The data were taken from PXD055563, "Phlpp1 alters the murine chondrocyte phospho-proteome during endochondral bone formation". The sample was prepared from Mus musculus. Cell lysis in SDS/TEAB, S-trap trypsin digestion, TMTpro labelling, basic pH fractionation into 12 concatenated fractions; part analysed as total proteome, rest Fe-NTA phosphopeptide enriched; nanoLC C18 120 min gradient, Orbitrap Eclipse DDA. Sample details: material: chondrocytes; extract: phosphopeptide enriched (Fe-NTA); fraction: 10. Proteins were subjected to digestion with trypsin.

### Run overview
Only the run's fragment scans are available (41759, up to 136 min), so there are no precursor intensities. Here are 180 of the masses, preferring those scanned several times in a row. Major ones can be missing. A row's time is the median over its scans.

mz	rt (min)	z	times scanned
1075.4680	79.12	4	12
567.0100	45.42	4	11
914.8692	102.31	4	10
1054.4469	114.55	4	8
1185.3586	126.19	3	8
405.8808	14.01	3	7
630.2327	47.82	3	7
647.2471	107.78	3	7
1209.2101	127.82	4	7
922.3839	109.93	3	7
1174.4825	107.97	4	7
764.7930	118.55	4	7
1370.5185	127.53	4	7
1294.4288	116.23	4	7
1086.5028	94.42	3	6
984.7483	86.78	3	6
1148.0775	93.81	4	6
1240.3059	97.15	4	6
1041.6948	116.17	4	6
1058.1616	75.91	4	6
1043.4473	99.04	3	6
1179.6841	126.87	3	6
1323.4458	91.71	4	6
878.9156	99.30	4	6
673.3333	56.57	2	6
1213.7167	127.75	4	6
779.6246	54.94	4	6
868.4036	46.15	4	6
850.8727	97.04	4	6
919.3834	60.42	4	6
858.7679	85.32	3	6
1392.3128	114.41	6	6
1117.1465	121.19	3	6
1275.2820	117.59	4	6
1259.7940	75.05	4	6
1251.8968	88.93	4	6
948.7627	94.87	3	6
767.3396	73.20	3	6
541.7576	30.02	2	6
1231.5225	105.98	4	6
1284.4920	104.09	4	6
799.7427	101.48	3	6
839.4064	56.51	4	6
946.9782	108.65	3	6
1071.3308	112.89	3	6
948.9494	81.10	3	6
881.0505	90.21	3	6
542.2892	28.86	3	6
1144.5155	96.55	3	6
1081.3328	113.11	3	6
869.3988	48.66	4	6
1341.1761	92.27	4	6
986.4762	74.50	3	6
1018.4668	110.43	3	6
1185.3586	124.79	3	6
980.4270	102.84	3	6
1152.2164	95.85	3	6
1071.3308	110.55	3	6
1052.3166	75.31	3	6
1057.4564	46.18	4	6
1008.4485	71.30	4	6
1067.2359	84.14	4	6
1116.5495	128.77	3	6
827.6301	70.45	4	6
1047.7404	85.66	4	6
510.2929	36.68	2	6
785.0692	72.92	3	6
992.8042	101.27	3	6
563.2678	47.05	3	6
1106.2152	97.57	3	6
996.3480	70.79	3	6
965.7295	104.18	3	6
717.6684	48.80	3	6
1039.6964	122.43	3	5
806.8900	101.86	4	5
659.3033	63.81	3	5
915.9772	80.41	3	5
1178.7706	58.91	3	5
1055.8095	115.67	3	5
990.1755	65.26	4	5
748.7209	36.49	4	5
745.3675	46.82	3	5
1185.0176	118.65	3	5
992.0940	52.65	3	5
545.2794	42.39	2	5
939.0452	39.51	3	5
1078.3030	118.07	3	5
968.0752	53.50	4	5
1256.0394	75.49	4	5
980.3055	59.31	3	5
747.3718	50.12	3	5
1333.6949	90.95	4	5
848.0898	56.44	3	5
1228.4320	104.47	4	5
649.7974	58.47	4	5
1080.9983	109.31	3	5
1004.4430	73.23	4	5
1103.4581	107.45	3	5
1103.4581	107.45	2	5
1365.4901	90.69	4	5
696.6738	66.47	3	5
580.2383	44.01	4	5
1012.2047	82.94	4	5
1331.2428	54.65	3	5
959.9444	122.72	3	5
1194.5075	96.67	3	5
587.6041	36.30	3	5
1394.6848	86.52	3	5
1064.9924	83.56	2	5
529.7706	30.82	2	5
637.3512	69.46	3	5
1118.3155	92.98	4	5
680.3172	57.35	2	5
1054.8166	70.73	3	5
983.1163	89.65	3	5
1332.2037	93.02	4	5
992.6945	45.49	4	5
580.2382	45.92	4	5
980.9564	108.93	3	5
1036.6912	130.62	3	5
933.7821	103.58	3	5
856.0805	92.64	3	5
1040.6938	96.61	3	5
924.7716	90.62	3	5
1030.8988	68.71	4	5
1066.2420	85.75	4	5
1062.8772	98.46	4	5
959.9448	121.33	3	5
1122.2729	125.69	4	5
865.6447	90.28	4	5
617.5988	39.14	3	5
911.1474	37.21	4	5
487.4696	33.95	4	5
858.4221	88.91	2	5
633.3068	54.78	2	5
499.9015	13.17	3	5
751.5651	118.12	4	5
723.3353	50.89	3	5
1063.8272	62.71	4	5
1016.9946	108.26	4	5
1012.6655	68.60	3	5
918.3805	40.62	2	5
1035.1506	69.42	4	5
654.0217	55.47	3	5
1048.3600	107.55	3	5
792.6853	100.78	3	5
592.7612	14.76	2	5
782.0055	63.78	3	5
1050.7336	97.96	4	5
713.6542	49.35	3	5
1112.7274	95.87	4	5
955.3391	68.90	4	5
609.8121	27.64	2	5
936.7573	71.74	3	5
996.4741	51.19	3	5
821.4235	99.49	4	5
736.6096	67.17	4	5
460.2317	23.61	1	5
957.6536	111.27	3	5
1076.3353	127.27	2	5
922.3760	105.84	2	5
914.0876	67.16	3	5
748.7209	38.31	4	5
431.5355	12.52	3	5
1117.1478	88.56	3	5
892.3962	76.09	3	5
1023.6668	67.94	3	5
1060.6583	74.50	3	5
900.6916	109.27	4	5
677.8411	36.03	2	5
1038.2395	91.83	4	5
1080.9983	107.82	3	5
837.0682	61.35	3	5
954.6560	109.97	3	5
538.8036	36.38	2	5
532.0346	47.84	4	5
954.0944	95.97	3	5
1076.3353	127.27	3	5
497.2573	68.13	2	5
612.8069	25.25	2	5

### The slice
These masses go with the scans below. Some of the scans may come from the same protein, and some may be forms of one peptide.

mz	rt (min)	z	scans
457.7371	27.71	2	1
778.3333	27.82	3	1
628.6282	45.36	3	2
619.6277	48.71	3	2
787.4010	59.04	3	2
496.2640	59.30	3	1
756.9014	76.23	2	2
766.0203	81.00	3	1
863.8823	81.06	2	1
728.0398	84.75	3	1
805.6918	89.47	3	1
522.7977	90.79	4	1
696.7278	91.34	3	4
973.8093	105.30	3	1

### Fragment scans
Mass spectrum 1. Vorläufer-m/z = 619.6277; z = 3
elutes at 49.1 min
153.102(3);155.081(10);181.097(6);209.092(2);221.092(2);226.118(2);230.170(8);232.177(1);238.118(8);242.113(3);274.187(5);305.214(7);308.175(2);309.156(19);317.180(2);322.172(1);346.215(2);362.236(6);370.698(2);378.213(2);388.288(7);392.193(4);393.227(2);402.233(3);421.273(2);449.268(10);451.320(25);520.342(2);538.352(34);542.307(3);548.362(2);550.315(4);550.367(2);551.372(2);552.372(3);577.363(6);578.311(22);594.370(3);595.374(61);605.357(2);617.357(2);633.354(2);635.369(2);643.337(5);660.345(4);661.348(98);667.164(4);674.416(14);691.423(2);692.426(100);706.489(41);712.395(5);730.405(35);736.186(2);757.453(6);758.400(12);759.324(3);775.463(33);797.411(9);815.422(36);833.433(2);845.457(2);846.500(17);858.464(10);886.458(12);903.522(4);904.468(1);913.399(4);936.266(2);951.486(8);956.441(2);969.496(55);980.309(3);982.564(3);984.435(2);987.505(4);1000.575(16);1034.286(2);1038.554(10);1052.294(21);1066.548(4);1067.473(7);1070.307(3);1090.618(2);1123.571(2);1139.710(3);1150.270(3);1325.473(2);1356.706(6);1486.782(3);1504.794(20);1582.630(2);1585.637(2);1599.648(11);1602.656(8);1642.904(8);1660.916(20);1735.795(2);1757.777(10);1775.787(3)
Proposed sequence: (+304.21)-GSET(+79.97)PGAT(+79.97)PGSK(+304.21) (prob. 99%)
Fragment annotation: 692.426 is y4; 661.348 is b4-H3PO4; 595.374 is y3; 815.422 is b6-H3PO4; 538.352 is y2; 775.463 is y5-H3PO4; 451.320 is y1; 578.311 is b3; 846.500 is y6-H3PO4; 1000.575 is y8-H3PO4; 674.416 is y4-H2O; 886.458 is b7-H3PO4; 758.400 is b5-H3PO4; 449.268 is b2; 155.081 is internal PG; 305.214 is tag ion; 1067.473 is b8-H3PO4; 577.363 is y3-H2O; 362.236 is b1; 913.399 is b6; 550.315 is a3; 903.522 is y7-H3PO4; 759.324 is b4; 242.113 is internal PGS; 520.342 is y2-H2O; 984.435 is b7; 956.441 is a7; 421.273 is a2; 226.118 is internal PGA

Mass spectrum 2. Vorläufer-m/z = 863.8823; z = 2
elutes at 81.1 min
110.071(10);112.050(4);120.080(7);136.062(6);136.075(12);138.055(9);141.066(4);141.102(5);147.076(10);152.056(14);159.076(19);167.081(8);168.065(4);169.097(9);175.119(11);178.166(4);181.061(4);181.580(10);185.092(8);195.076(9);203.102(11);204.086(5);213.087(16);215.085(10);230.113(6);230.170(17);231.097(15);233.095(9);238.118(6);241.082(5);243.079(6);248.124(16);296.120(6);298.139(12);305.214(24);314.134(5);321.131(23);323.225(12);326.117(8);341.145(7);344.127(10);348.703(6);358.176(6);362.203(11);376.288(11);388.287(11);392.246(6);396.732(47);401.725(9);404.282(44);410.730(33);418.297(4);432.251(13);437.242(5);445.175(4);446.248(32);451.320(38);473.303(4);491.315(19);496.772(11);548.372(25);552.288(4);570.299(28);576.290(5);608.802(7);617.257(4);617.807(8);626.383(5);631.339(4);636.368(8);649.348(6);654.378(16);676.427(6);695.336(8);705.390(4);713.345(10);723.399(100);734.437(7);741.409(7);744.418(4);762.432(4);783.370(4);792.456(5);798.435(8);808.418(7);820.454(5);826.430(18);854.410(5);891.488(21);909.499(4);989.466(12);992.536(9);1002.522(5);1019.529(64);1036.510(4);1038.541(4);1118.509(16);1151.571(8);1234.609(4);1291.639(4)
Proposed sequence: (+304.21)-VSYS(+79.97)PAEMTETGA (prob. 99%)
Fragment annotation: 723.399 is b4-H3PO4; 404.282 is b1; 305.214 is tag ion; 891.488 is b6-H3PO4; 491.315 is b2; 1118.509 is b7; 654.378 is b3; 248.124 is y3; 136.075 is Imm-Y; 989.466 is b6; 298.139 is internal PAE; 376.288 is a1; 147.076 is y2; 1151.571 is b8-H3PO4; 636.368 is b3-H2O; 230.113 is y3-H2O; 820.454 is b5-H3PO4; 626.383 is a3; 473.303 is b2-H2O

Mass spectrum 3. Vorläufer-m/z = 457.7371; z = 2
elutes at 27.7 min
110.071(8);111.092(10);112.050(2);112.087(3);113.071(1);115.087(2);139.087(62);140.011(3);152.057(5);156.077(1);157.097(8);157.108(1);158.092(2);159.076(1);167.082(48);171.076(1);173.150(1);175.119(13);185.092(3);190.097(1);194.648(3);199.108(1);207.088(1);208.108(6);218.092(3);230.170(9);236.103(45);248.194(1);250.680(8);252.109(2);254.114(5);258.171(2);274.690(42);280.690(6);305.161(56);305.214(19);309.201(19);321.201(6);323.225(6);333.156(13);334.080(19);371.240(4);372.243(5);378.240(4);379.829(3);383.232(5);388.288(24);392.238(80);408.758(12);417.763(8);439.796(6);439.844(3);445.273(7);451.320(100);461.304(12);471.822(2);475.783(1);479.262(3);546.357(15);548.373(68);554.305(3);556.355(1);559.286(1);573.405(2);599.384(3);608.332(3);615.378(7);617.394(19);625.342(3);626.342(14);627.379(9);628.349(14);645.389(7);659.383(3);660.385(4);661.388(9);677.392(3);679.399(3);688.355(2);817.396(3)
Proposed sequence: not identified

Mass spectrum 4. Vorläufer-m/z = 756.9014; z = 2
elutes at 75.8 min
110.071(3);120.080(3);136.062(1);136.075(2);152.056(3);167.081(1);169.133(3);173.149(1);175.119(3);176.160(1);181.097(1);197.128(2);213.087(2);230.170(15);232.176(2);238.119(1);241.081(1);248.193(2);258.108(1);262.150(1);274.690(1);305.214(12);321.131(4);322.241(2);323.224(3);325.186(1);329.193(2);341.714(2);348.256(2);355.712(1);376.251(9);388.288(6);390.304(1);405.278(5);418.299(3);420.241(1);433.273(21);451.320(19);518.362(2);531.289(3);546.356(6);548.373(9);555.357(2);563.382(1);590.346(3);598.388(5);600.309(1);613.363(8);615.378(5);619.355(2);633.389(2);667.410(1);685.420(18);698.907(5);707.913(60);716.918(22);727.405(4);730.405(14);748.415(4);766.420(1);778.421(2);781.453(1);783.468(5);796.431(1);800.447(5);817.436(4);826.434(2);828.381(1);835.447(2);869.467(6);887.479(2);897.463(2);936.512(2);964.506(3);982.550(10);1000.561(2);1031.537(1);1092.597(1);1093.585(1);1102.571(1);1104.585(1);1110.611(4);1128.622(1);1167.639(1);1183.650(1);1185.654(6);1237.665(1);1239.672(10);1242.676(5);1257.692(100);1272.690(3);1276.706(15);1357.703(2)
Proposed sequence: (+304.21)-QLS(+79.97)DSFK(+304.21) (prob. 99%)
Fragment annotation: 707.913 is prec-H3PO4²⁺; 433.273 is b1; 451.320 is y1; 685.420 is y3; 730.405 is b4-H3PO4; 305.214 is tag ion; 982.550 is y6-H3PO4; 546.356 is b2; 869.467 is y5-H3PO4; 405.278 is a1; 598.388 is y2; 615.378 is b3-H3PO4; 800.447 is y4; 817.436 is b5-H3PO4; 120.080 is Imm-F; 964.506 is b6-H3PO4; 518.362 is a2; 828.381 is b4; 667.410 is y3-H2O

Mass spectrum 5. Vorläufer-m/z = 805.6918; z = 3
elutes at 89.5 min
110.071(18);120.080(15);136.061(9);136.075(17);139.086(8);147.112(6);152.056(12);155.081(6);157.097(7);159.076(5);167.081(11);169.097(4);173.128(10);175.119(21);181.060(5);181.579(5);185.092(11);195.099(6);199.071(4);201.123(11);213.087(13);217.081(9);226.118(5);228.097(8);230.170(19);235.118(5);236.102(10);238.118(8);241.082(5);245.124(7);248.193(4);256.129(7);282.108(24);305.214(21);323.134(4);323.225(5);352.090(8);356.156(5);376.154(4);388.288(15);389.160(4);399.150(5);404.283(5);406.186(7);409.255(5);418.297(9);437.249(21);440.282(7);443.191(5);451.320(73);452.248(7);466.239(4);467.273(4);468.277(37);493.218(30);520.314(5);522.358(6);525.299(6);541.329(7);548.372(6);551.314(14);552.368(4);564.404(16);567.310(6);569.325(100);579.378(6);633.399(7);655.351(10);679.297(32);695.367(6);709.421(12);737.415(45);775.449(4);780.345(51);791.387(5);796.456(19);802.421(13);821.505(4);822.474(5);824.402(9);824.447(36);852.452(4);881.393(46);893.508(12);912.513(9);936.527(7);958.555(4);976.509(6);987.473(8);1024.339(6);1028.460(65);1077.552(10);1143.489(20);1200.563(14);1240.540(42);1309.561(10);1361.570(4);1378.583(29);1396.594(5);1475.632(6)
Proposed sequence: (+304.21)-YTPASPSS(+79.97)PDFTTWSC(+57.02)AR (prob. 80%); or (+304.21)-YTPASPS(+79.97)SPDFTTWSC(+57.02)AR (prob. 15%)
The peaks do not settle the modification site.
Fragment annotation (best match): 569.325 is b2; 1028.460 is y8; 780.345 is y6; 881.393 is y7; 737.415 is b4; 1240.540 is y10; 468.277 is b1; 824.447 is b5; 679.297 is y5; 493.218 is y4; 175.119 is y1; 305.214 is tag ion; 1143.489 is y9; 796.456 is a5; 136.075 is Imm-Y; 120.080 is Imm-F; 551.314 is b2-H2O; 213.087 is internal PD; 709.421 is a4; 167.081 is internal SP-H2O; 185.092 is internal SP; 1077.552 is b8-H3PO4; 1309.561 is y11-H3PO4; 238.118 is internal PAS-H2O; 352.090 is internal PSS(+79.97); 157.097 is internal SP-CO; 256.129 is internal PAS; 406.186 is y3; 541.329 is a2; 440.282 is a1; 159.076 is internal AS; 1396.594 is y12-H3PO4; 169.097 is internal PA; 389.160 is y3-NH3

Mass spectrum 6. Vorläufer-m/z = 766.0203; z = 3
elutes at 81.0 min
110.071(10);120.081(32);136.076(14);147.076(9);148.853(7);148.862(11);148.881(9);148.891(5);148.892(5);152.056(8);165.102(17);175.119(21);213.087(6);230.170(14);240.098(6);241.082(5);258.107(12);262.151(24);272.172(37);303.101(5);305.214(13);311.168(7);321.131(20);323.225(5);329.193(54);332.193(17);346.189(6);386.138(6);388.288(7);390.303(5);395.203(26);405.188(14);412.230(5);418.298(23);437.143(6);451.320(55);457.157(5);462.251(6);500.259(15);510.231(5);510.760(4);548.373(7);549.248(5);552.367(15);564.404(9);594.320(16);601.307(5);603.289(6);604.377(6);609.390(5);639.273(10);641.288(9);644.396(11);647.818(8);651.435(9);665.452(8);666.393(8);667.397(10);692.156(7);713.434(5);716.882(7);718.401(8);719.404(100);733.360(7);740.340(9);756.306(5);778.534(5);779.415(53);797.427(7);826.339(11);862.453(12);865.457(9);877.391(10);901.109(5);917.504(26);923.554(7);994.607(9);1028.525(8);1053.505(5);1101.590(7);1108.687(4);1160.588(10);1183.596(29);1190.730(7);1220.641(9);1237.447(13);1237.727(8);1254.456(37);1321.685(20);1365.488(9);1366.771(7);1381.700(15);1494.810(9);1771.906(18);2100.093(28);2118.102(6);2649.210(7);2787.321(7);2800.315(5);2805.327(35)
Proposed sequence: (+304.21)-IWDPTPSHT(+79.97)PAGAAT(+79.97)PGR (prob. 99%)
Fragment annotation: 719.404 is b3; 329.193 is y3; 779.415 is y9-H3PO4; 917.504 is b5; 418.298 is b1; 175.119 is y1; 1321.685 is b9-H3PO4; 165.102 is y3²⁺; 305.214 is tag ion; 110.071 is Imm-H; 877.391 is y9; 1220.641 is b8-H2O; 740.340 is y15-H3PO4²⁺; 641.288 is y13-H3PO4²⁺; 733.360 is prec-H3PO4³⁺; 1101.590 is b7; 604.377 is b2; 549.248 is y11-H3PO4²⁺; 390.303 is a1; 412.230 is y4-H3PO4

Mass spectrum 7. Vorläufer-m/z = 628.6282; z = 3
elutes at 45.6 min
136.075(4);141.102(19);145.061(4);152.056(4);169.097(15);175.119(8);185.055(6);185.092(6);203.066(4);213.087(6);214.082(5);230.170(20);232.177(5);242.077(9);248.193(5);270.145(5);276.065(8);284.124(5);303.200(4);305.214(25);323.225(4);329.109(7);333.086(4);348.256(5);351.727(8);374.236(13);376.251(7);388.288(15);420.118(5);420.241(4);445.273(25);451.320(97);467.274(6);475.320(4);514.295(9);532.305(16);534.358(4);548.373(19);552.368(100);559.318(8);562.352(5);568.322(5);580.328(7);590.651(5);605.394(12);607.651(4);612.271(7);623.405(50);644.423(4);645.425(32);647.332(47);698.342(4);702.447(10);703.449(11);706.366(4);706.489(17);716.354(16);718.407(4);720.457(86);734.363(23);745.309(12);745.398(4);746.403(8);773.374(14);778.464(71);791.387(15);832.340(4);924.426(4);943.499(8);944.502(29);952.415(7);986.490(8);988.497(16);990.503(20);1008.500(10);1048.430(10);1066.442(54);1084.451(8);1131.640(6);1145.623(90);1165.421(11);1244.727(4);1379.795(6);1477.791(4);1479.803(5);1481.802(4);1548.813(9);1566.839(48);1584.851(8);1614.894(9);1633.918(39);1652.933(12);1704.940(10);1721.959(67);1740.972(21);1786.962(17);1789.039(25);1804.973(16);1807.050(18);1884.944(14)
Proposed sequence: (+304.21)-S(+79.97)ASDSGC(+57.02)DPATK(+304.21) (prob. 95%)
Fragment annotation: 552.368 is y2; 451.320 is y1; 720.457 is y4; 1066.442 is b8-H3PO4; 623.405 is y3; 647.332 is b4-H3PO4; 445.273 is b2-H3PO4; 305.214 is tag ion; 734.363 is b5-H3PO4; 532.305 is b3-H3PO4; 791.387 is b6-H3PO4; 605.394 is y3-H2O; 745.309 is b4; 702.447 is y4-H2O; 351.727 is y4-H2O²⁺; 612.271 is b3-H2O; 420.118 is internal DSGC(+57.02); 284.124 is internal DPA; 270.145 is internal PAT; 534.358 is y2-H2O; 832.340 is b5; 333.086 is internal GC(+57.02)D; 303.200 is y3-H2O²⁺

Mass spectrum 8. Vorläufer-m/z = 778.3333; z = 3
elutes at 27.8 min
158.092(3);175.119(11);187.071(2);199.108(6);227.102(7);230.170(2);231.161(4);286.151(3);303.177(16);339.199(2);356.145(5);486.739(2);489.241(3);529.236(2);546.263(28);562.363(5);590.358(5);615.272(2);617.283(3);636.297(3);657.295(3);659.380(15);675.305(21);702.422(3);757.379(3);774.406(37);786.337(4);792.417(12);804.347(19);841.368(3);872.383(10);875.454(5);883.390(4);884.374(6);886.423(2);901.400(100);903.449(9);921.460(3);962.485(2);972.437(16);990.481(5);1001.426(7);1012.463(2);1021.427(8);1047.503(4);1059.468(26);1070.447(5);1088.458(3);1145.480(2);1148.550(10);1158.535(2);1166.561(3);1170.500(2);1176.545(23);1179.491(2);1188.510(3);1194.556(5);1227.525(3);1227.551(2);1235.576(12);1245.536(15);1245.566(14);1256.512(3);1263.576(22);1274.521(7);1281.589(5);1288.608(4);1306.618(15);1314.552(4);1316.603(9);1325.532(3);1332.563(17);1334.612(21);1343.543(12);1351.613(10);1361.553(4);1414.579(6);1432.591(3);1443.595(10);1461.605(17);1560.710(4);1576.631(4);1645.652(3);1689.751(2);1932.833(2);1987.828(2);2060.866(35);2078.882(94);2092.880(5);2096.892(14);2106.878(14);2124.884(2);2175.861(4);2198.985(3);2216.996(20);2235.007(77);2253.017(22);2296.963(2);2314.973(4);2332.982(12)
Proposed sequence: (+304.21)-RES(+79.97)DESGESAPEEGGEGAR (prob. 99%)
Fragment annotation: 901.400 is y9; 774.406 is b4-H3PO4; 546.263 is y6; 1059.468 is y11; 1176.545 is b8-H3PO4; 1263.576 is b9-H3PO4; 675.305 is y7; 1334.612 is b10-H3PO4; 804.347 is y8; 1461.605 is y15; 1332.563 is y14; 972.437 is y10; 303.177 is y3; 1245.536 is y13; 659.380 is b3-H3PO4; 1343.543 is b9-H2O; 2332.982 is prec; 175.119 is y1; 1443.595 is y15-H2O; 872.383 is b4; 903.449 is b5-H3PO4; 227.102 is internal PE; 1274.521 is b8; 1001.426 is b5; 1414.579 is b10-H2O; 199.108 is internal PE-CO; 884.374 is y9-NH3; 562.363 is a2; 1070.447 is b6-H2O; 990.481 is b6-H3PO4; 356.145 is internal PEE; 590.358 is b2; 1047.503 is b7-H3PO4; 1560.710 is b12-H3PO4; 883.390 is y9-H2O; 1576.631 is y16; 1314.552 is y14-H2O; 786.337 is y8-H2O; 1361.553 is b9; 231.161 is b1²⁺; 1188.510 is y12; 489.241 is y5; 286.151 is y3-NH3; 1645.652 is y17-H3PO4; 1227.525 is y13-H2O; 1256.512 is b8-H2O; 657.295 is y7-H2O; 158.092 is y1-NH3; 1432.591 is b10; 1088.458 is b6; 1689.751 is b13-H3PO4; 187.071 is internal GE; 1170.500 is y12-H2O; 1145.480 is b7; 529.236 is y6-NH3; 1932.833 is b16-H3PO4

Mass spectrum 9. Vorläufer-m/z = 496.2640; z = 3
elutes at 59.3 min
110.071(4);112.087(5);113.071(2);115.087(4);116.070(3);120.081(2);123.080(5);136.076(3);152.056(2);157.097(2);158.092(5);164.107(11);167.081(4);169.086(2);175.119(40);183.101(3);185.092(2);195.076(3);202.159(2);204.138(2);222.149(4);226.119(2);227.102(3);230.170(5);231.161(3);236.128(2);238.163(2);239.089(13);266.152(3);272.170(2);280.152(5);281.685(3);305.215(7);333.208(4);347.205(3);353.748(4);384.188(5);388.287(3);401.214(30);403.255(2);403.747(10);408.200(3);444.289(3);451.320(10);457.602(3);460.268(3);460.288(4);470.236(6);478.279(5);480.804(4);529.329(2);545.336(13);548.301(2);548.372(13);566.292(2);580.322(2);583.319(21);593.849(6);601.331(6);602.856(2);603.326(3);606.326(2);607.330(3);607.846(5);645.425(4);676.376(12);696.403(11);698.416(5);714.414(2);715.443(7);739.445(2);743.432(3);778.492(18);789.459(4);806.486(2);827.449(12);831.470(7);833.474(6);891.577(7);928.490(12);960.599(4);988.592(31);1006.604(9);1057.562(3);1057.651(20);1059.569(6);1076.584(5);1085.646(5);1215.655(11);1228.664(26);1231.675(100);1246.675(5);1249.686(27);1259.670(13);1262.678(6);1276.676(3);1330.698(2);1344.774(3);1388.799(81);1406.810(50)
Proposed sequence: (+304.21)-RTMIIS(+79.97)PER (prob. 99%)
Fragment annotation: 175.119 is y1; 988.592 is b6-H3PO4; 401.214 is y3; 583.319 is y5-H3PO4; 778.492 is a4; 545.336 is b2-NH3; 827.449 is y7-H3PO4; 928.490 is y8-H3PO4; 676.376 is b3-NH3; 696.403 is y6-H3PO4; 403.747 is b4²⁺; 305.215 is tag ion; 470.236 is y4-H3PO4; 607.846 is b8-H3PO4²⁺; 112.087 is Imm-R-NH3; 1085.646 is b7-H3PO4; 384.188 is y3-NH3; 158.092 is y1-NH3; 460.288 is b5²⁺; 789.459 is b4-NH3; 231.161 is b1²⁺; 347.205 is b3²⁺; 281.685 is b2²⁺; 806.486 is b4

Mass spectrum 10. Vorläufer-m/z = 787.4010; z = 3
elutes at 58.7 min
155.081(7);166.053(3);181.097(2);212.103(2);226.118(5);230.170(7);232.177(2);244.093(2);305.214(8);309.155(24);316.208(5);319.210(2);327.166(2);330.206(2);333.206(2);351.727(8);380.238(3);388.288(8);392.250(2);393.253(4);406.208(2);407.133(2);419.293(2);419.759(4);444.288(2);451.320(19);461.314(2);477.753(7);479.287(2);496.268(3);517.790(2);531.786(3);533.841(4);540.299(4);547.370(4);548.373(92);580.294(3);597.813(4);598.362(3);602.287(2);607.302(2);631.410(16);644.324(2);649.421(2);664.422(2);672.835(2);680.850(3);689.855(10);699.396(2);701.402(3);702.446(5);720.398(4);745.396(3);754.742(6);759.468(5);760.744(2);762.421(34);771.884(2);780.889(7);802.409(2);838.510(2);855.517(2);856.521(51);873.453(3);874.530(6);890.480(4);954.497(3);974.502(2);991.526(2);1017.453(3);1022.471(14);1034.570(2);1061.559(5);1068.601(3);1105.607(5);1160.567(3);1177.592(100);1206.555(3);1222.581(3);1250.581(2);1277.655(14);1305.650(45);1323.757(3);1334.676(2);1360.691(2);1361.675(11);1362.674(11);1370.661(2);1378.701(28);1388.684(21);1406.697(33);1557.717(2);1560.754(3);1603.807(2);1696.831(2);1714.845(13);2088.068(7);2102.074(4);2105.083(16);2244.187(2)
Proposed sequence: (+304.21)-RWDQTADQTPGAT(+79.97)PK(+304.21) (prob. 99%)
Fragment annotation: 1177.592 is b7; 548.373 is y2; 856.521 is y6-H3PO4; 1305.650 is b8; 762.421 is b3; 1406.697 is b9; 1378.701 is a9; 309.155 is internal QTP-H2O; 1388.684 is b9-H2O; 451.320 is y1; 631.410 is y3-H3PO4; 1277.655 is a8; 1714.845 is b13-H3PO4; 351.727 is y4-H3PO4²⁺; 305.214 is tag ion; 780.889 is b11²⁺; 155.081 is internal PG; 477.753 is y6²⁺; 754.742 is prec-H3PO4³⁺; 702.446 is y4-H3PO4; 759.468 is y5-H3PO4; 226.118 is internal PGA; 316.208 is y3-H3PO4²⁺; 890.480 is b4; 745.396 is b3-NH3; 580.294 is b7-H2O²⁺; 873.453 is b4-NH3; 1160.567 is b7-NH3; 531.786 is b6²⁺; 954.497 is y6; 380.238 is y5-H3PO4²⁺; 496.268 is b5²⁺; 644.324 is b8-H2O²⁺; 461.314 is b1; 479.287 is y7-H3PO4²⁺; 771.884 is b11-H2O²⁺; 974.502 is b5-NH3; 407.133 is internal PGAT(+79.97); 327.166 is internal QTP; 991.526 is b5; 244.093 is internal DQ

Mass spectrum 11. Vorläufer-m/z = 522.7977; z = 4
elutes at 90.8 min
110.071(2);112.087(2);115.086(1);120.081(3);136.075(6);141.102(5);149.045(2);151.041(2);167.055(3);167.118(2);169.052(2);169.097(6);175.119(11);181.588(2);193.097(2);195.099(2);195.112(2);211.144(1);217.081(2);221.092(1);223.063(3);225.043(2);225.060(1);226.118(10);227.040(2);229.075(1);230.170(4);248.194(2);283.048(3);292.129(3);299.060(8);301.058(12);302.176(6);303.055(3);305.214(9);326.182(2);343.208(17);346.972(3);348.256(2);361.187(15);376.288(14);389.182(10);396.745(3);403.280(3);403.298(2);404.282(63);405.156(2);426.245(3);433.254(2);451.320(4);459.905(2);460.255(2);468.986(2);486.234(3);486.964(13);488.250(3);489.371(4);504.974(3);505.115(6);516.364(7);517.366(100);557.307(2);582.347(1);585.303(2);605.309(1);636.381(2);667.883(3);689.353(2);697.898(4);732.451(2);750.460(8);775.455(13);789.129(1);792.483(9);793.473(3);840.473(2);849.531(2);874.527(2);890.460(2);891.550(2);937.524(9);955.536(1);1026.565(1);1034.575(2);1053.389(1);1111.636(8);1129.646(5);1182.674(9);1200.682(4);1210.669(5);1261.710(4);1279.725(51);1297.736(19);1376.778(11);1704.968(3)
Proposed sequence: (+304.21)-VLPPPAGYVPIRT(+79.97)PAR (prob. 99%)
Fragment annotation: 517.366 is b2; 404.282 is b1; 1279.725 is y12-H3PO4; 343.208 is y3; 376.288 is a1; 175.119 is y1; 1376.778 is y13-H3PO4; 389.182 is internal PAGY; 226.118 is internal PAG; 1182.674 is y11-H3PO4; 305.214 is tag ion; 792.483 is y7-H3PO4; 1111.636 is y10-H3PO4; 169.097 is internal PA; 136.075 is Imm-Y; 141.102 is internal PA-CO; 489.371 is a2; 396.745 is y7-H3PO4²⁺; 426.245 is y4-H3PO4; 488.250 is internal PAGYV; 486.234 is internal PPAGY; 292.129 is internal AGY; 891.550 is y8-H3PO4; 195.112 is internal PP; 112.087 is Imm-R-NH3; 193.097 is internal GY-CO; 167.118 is internal PP-CO; 585.303 is internal PPAGYV; 689.353 is y12²⁺; 459.905 is y12³⁺; 890.460 is y7; 326.182 is y3-NH3; 605.309 is y10²⁺; 582.347 is y5-H3PO4; 221.092 is internal GY; 211.144 is internal LP

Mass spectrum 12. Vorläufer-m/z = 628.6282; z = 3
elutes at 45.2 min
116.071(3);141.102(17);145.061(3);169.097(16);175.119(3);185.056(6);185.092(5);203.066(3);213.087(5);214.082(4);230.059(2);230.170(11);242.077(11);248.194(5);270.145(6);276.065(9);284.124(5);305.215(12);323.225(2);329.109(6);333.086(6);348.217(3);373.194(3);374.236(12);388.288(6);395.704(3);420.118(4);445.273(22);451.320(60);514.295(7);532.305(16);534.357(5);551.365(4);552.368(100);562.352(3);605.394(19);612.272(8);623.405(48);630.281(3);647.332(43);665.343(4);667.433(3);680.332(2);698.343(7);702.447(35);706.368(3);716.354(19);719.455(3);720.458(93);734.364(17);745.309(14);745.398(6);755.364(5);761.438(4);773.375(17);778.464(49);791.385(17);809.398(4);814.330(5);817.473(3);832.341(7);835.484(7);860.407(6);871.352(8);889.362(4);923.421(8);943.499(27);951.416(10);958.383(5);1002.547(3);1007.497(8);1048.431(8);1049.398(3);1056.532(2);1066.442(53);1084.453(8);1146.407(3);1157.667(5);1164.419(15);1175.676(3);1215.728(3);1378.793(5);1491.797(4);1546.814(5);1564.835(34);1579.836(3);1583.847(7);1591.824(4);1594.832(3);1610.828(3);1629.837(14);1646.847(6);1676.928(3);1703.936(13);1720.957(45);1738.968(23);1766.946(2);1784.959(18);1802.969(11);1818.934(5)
Same precursor as scan 7 and at about the same time. Shared peaks include that scan's b4, b5, y1, y2, y3 and y4.
Proposed sequence: (+304.21)-S(+79.97)ASDSGC(+57.02)DPATK(+304.21) (prob. 98%)
Fragment annotation: 552.368 is y2; 720.458 is y4; 451.320 is y1; 1066.442 is b8-H3PO4; 623.405 is y3; 647.332 is b4-H3PO4; 702.447 is y4-H2O; 445.273 is b2-H3PO4; 605.394 is y3-H2O; 734.364 is b5-H3PO4; 141.102 is internal PA-CO; 791.385 is b6-H3PO4; 169.097 is internal PA; 532.305 is b3-H3PO4; 1164.419 is b8; 745.309 is b4; 305.215 is tag ion; 951.416 is b7-H3PO4; 276.065 is internal C(+57.02)D; 871.352 is b6-H2O; 612.272 is b3-H2O; 835.484 is y5; 832.341 is b5; 270.145 is internal PAT; 185.056 is internal SD-H2O; 333.086 is internal GC(+57.02)D; 814.330 is b5-H2O; 213.087 is internal DP; 534.357 is y2-H2O; 185.092 is internal DP-CO; 284.124 is internal DPA; 420.118 is internal DSGC(+57.02); 889.362 is b6; 145.061 is internal SG; 630.281 is b3; 1146.407 is b8-H2O; 1049.398 is b7; 817.473 is y5-H2O; 203.066 is internal SD

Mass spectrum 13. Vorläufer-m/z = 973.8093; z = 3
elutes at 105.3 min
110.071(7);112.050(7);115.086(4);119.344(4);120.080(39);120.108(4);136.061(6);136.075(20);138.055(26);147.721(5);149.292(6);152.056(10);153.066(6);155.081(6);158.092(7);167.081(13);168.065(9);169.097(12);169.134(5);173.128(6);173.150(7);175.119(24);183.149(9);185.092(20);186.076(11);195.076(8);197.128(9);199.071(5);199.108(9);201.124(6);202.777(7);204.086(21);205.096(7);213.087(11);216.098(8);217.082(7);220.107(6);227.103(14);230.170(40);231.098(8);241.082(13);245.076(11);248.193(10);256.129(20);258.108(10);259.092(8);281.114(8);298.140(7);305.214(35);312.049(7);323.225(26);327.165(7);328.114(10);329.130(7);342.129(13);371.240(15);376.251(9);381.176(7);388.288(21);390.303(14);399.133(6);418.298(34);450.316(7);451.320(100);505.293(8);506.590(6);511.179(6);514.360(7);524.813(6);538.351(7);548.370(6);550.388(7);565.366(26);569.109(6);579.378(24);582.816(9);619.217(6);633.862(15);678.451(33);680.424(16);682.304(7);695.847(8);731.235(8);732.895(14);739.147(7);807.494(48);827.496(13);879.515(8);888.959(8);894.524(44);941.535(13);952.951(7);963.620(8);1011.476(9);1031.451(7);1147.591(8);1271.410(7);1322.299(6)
Proposed sequence: (+304.21)-IFIESSS(+79.97)DQEETEVNFTQK(+304.21) (prob. 45%); or (+304.21)-IFIESS(+79.97)SDQEETEVNFTQK(+304.21) (prob. 40%); or (+304.21)-IFIESSSDQEET(+79.97)EVNFTQK(+304.21) (prob. 10%)
The peaks do not settle the modification site.
Fragment annotation (best match): 451.320 is y1; 807.494 is b4; 894.524 is b5; 120.080 is Imm-F; 305.214 is tag ion; 418.298 is b1; 678.451 is b3; 565.366 is b2; 579.378 is y2; 680.424 is y3; 390.303 is a1; 827.496 is y4; 941.535 is y5

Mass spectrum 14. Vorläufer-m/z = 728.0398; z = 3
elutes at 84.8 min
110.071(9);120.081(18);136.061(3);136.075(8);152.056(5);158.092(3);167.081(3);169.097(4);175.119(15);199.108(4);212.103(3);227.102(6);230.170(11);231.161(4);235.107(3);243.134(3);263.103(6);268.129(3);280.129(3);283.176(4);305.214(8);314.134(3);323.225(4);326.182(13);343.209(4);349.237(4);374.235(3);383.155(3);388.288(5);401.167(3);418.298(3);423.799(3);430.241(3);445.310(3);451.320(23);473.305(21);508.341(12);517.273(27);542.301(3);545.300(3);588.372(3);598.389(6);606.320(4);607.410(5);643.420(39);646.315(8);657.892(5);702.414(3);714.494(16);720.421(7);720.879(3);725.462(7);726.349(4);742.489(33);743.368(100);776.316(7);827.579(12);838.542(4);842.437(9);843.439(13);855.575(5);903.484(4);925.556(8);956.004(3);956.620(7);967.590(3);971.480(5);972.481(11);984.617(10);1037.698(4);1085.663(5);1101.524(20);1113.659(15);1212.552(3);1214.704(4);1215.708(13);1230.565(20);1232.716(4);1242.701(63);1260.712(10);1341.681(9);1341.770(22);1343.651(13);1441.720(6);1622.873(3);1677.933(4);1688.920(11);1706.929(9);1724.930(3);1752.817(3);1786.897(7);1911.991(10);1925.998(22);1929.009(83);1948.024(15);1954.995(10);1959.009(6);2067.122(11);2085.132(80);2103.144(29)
Proposed sequence: (+304.21)-RLS(+79.97)VLEEEVPESSPAR (prob. 99%)
Fragment annotation: 743.368 is y7; 1242.701 is b8-H3PO4; 643.420 is b3-H3PO4; 742.489 is b4-H3PO4; 517.273 is y5; 1341.770 is b9-H3PO4; 175.119 is y1; 1113.659 is b7-H3PO4; 326.182 is y3-NH3; 984.617 is b6-H3PO4; 842.437 is y8; 305.214 is tag ion; 646.315 is y6; 1441.720 is y13; 971.480 is y9; 855.575 is b5-H3PO4; 231.161 is b1²⁺; 343.209 is y3; 726.349 is y7-NH3; 606.320 is b7²⁺; 430.241 is y4; 158.092 is y1-NH3; 314.134 is internal PES; 401.167 is internal PESS

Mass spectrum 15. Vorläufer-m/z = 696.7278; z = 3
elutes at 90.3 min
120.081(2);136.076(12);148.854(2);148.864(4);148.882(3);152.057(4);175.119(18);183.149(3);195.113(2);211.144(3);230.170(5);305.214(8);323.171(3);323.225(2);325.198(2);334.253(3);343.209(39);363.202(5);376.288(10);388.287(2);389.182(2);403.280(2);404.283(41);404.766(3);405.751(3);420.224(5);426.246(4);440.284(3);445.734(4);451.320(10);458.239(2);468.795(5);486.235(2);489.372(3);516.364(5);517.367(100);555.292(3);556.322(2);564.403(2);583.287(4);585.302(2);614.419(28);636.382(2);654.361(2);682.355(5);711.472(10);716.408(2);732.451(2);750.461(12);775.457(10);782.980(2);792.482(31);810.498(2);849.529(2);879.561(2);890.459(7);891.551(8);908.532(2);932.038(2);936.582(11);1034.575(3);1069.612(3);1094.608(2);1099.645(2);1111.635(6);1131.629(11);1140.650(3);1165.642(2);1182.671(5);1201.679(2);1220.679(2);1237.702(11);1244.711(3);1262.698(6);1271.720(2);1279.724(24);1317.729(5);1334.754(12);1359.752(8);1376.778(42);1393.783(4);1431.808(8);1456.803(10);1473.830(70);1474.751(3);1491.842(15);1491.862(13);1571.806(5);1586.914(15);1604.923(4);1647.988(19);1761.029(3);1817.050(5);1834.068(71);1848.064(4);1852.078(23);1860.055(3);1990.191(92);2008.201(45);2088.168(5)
Same neutral mass as scan 11, in a different charge state and at about the same time. Recurring here: that scan's b1, b2, y1, y3 and y7.
Proposed sequence: (+304.21)-VLPPPAGYVPIRT(+79.97)PAR (prob. 99%)
Fragment annotation: 517.367 is b2; 1473.830 is y14-H3PO4; 1376.778 is y13-H3PO4; 404.283 is b1; 343.209 is y3; 792.482 is y7-H3PO4; 614.419 is b3; 1279.724 is y12-H3PO4; 1647.988 is b13-H3PO4; 175.119 is y1; 1586.914 is y15-H3PO4; 136.076 is Imm-Y; 936.582 is b7; 711.472 is b4; 376.288 is a1; 891.551 is y8-H3PO4; 305.214 is tag ion; 890.459 is y7; 1111.635 is y10-H3PO4; 420.224 is internal PPPAG; 1182.671 is y11-H3PO4; 363.202 is internal PPPA; 1571.806 is y14; 2088.168 is prec; 583.287 is internal PPPAGY; 445.734 is y7²⁺; 426.246 is y4-H3PO4; 183.149 is internal LP-CO; 323.171 is internal PPAG; 211.144 is internal LP; 1474.751 is y13; 489.372 is a2; 585.302 is internal PPAGYV; 195.113 is internal PP; 879.561 is b6; 486.235 is internal PPAGY; 1099.645 is b8; 556.322 is y10-H3PO4²⁺; 325.198 is y3-H2O; 782.980 is b12²⁺; 389.182 is internal PAGY

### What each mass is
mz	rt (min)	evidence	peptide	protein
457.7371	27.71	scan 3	unknown	-
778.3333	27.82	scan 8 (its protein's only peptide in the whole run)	(+304.21)-RES(+79.97)DESGESAPEEGGEGAR	Atg9a (rests on one peptide)
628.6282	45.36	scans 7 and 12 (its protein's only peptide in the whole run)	(+304.21)-S(+79.97)ASDSGC(+57.02)DPATK(+304.21)	Kdm3b (rests on one peptide)
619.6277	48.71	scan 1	(+304.21)-GSET(+79.97)PGAT(+79.97)PGSK(+304.21)	Sf3b1
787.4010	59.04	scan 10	(+304.21)-RWDQTADQTPGAT(+79.97)PK(+304.21)	Sf3b1
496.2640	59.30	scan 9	(+304.21)-RTMIIS(+79.97)PER	Sf3b1
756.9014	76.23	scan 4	(+304.21)-QLS(+79.97)DSFK(+304.21)	Ssrp1
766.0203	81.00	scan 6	(+304.21)-IWDPTPSHT(+79.97)PAGAAT(+79.97)PGR	Sf3b1
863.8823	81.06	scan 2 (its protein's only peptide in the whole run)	(+304.21)-VSYS(+79.97)PAEMTETGA	Ca9 (rests on one peptide)
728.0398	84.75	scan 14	(+304.21)-RLS(+79.97)VLEEEVPESSPAR	Capn15
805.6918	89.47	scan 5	(+304.21)-YTPASPSS(+79.97)PDFTTWSC(+57.02)AR (site uncertain)	Capn15
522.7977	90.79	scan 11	(+304.21)-VLPPPAGYVPIRT(+79.97)PAR	Sf3b1
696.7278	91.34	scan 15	(+304.21)-VLPPPAGYVPIRT(+79.97)PAR	Sf3b1
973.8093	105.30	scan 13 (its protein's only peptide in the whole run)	(+304.21)-IFIESSS(+79.97)DQEETEVNFTQK(+304.21) (site uncertain)	Rnf168 (rests on one peptide)

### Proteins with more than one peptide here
- Scans 1, 6, 9, 10, 11 and 15: 5 peptides of Splicing factor 3B subunit 1 (Sf3b1, Q99NB9). These scans cover residues 124-132, 199-213, 241-270 and 414-429 of its 1304 residues.
- Scans 5 and 14: 2 peptides of Calpain-15 (Capn15, Q9JLG8). These scans cover residues 309-324 and 341-358 of its 1095 residues.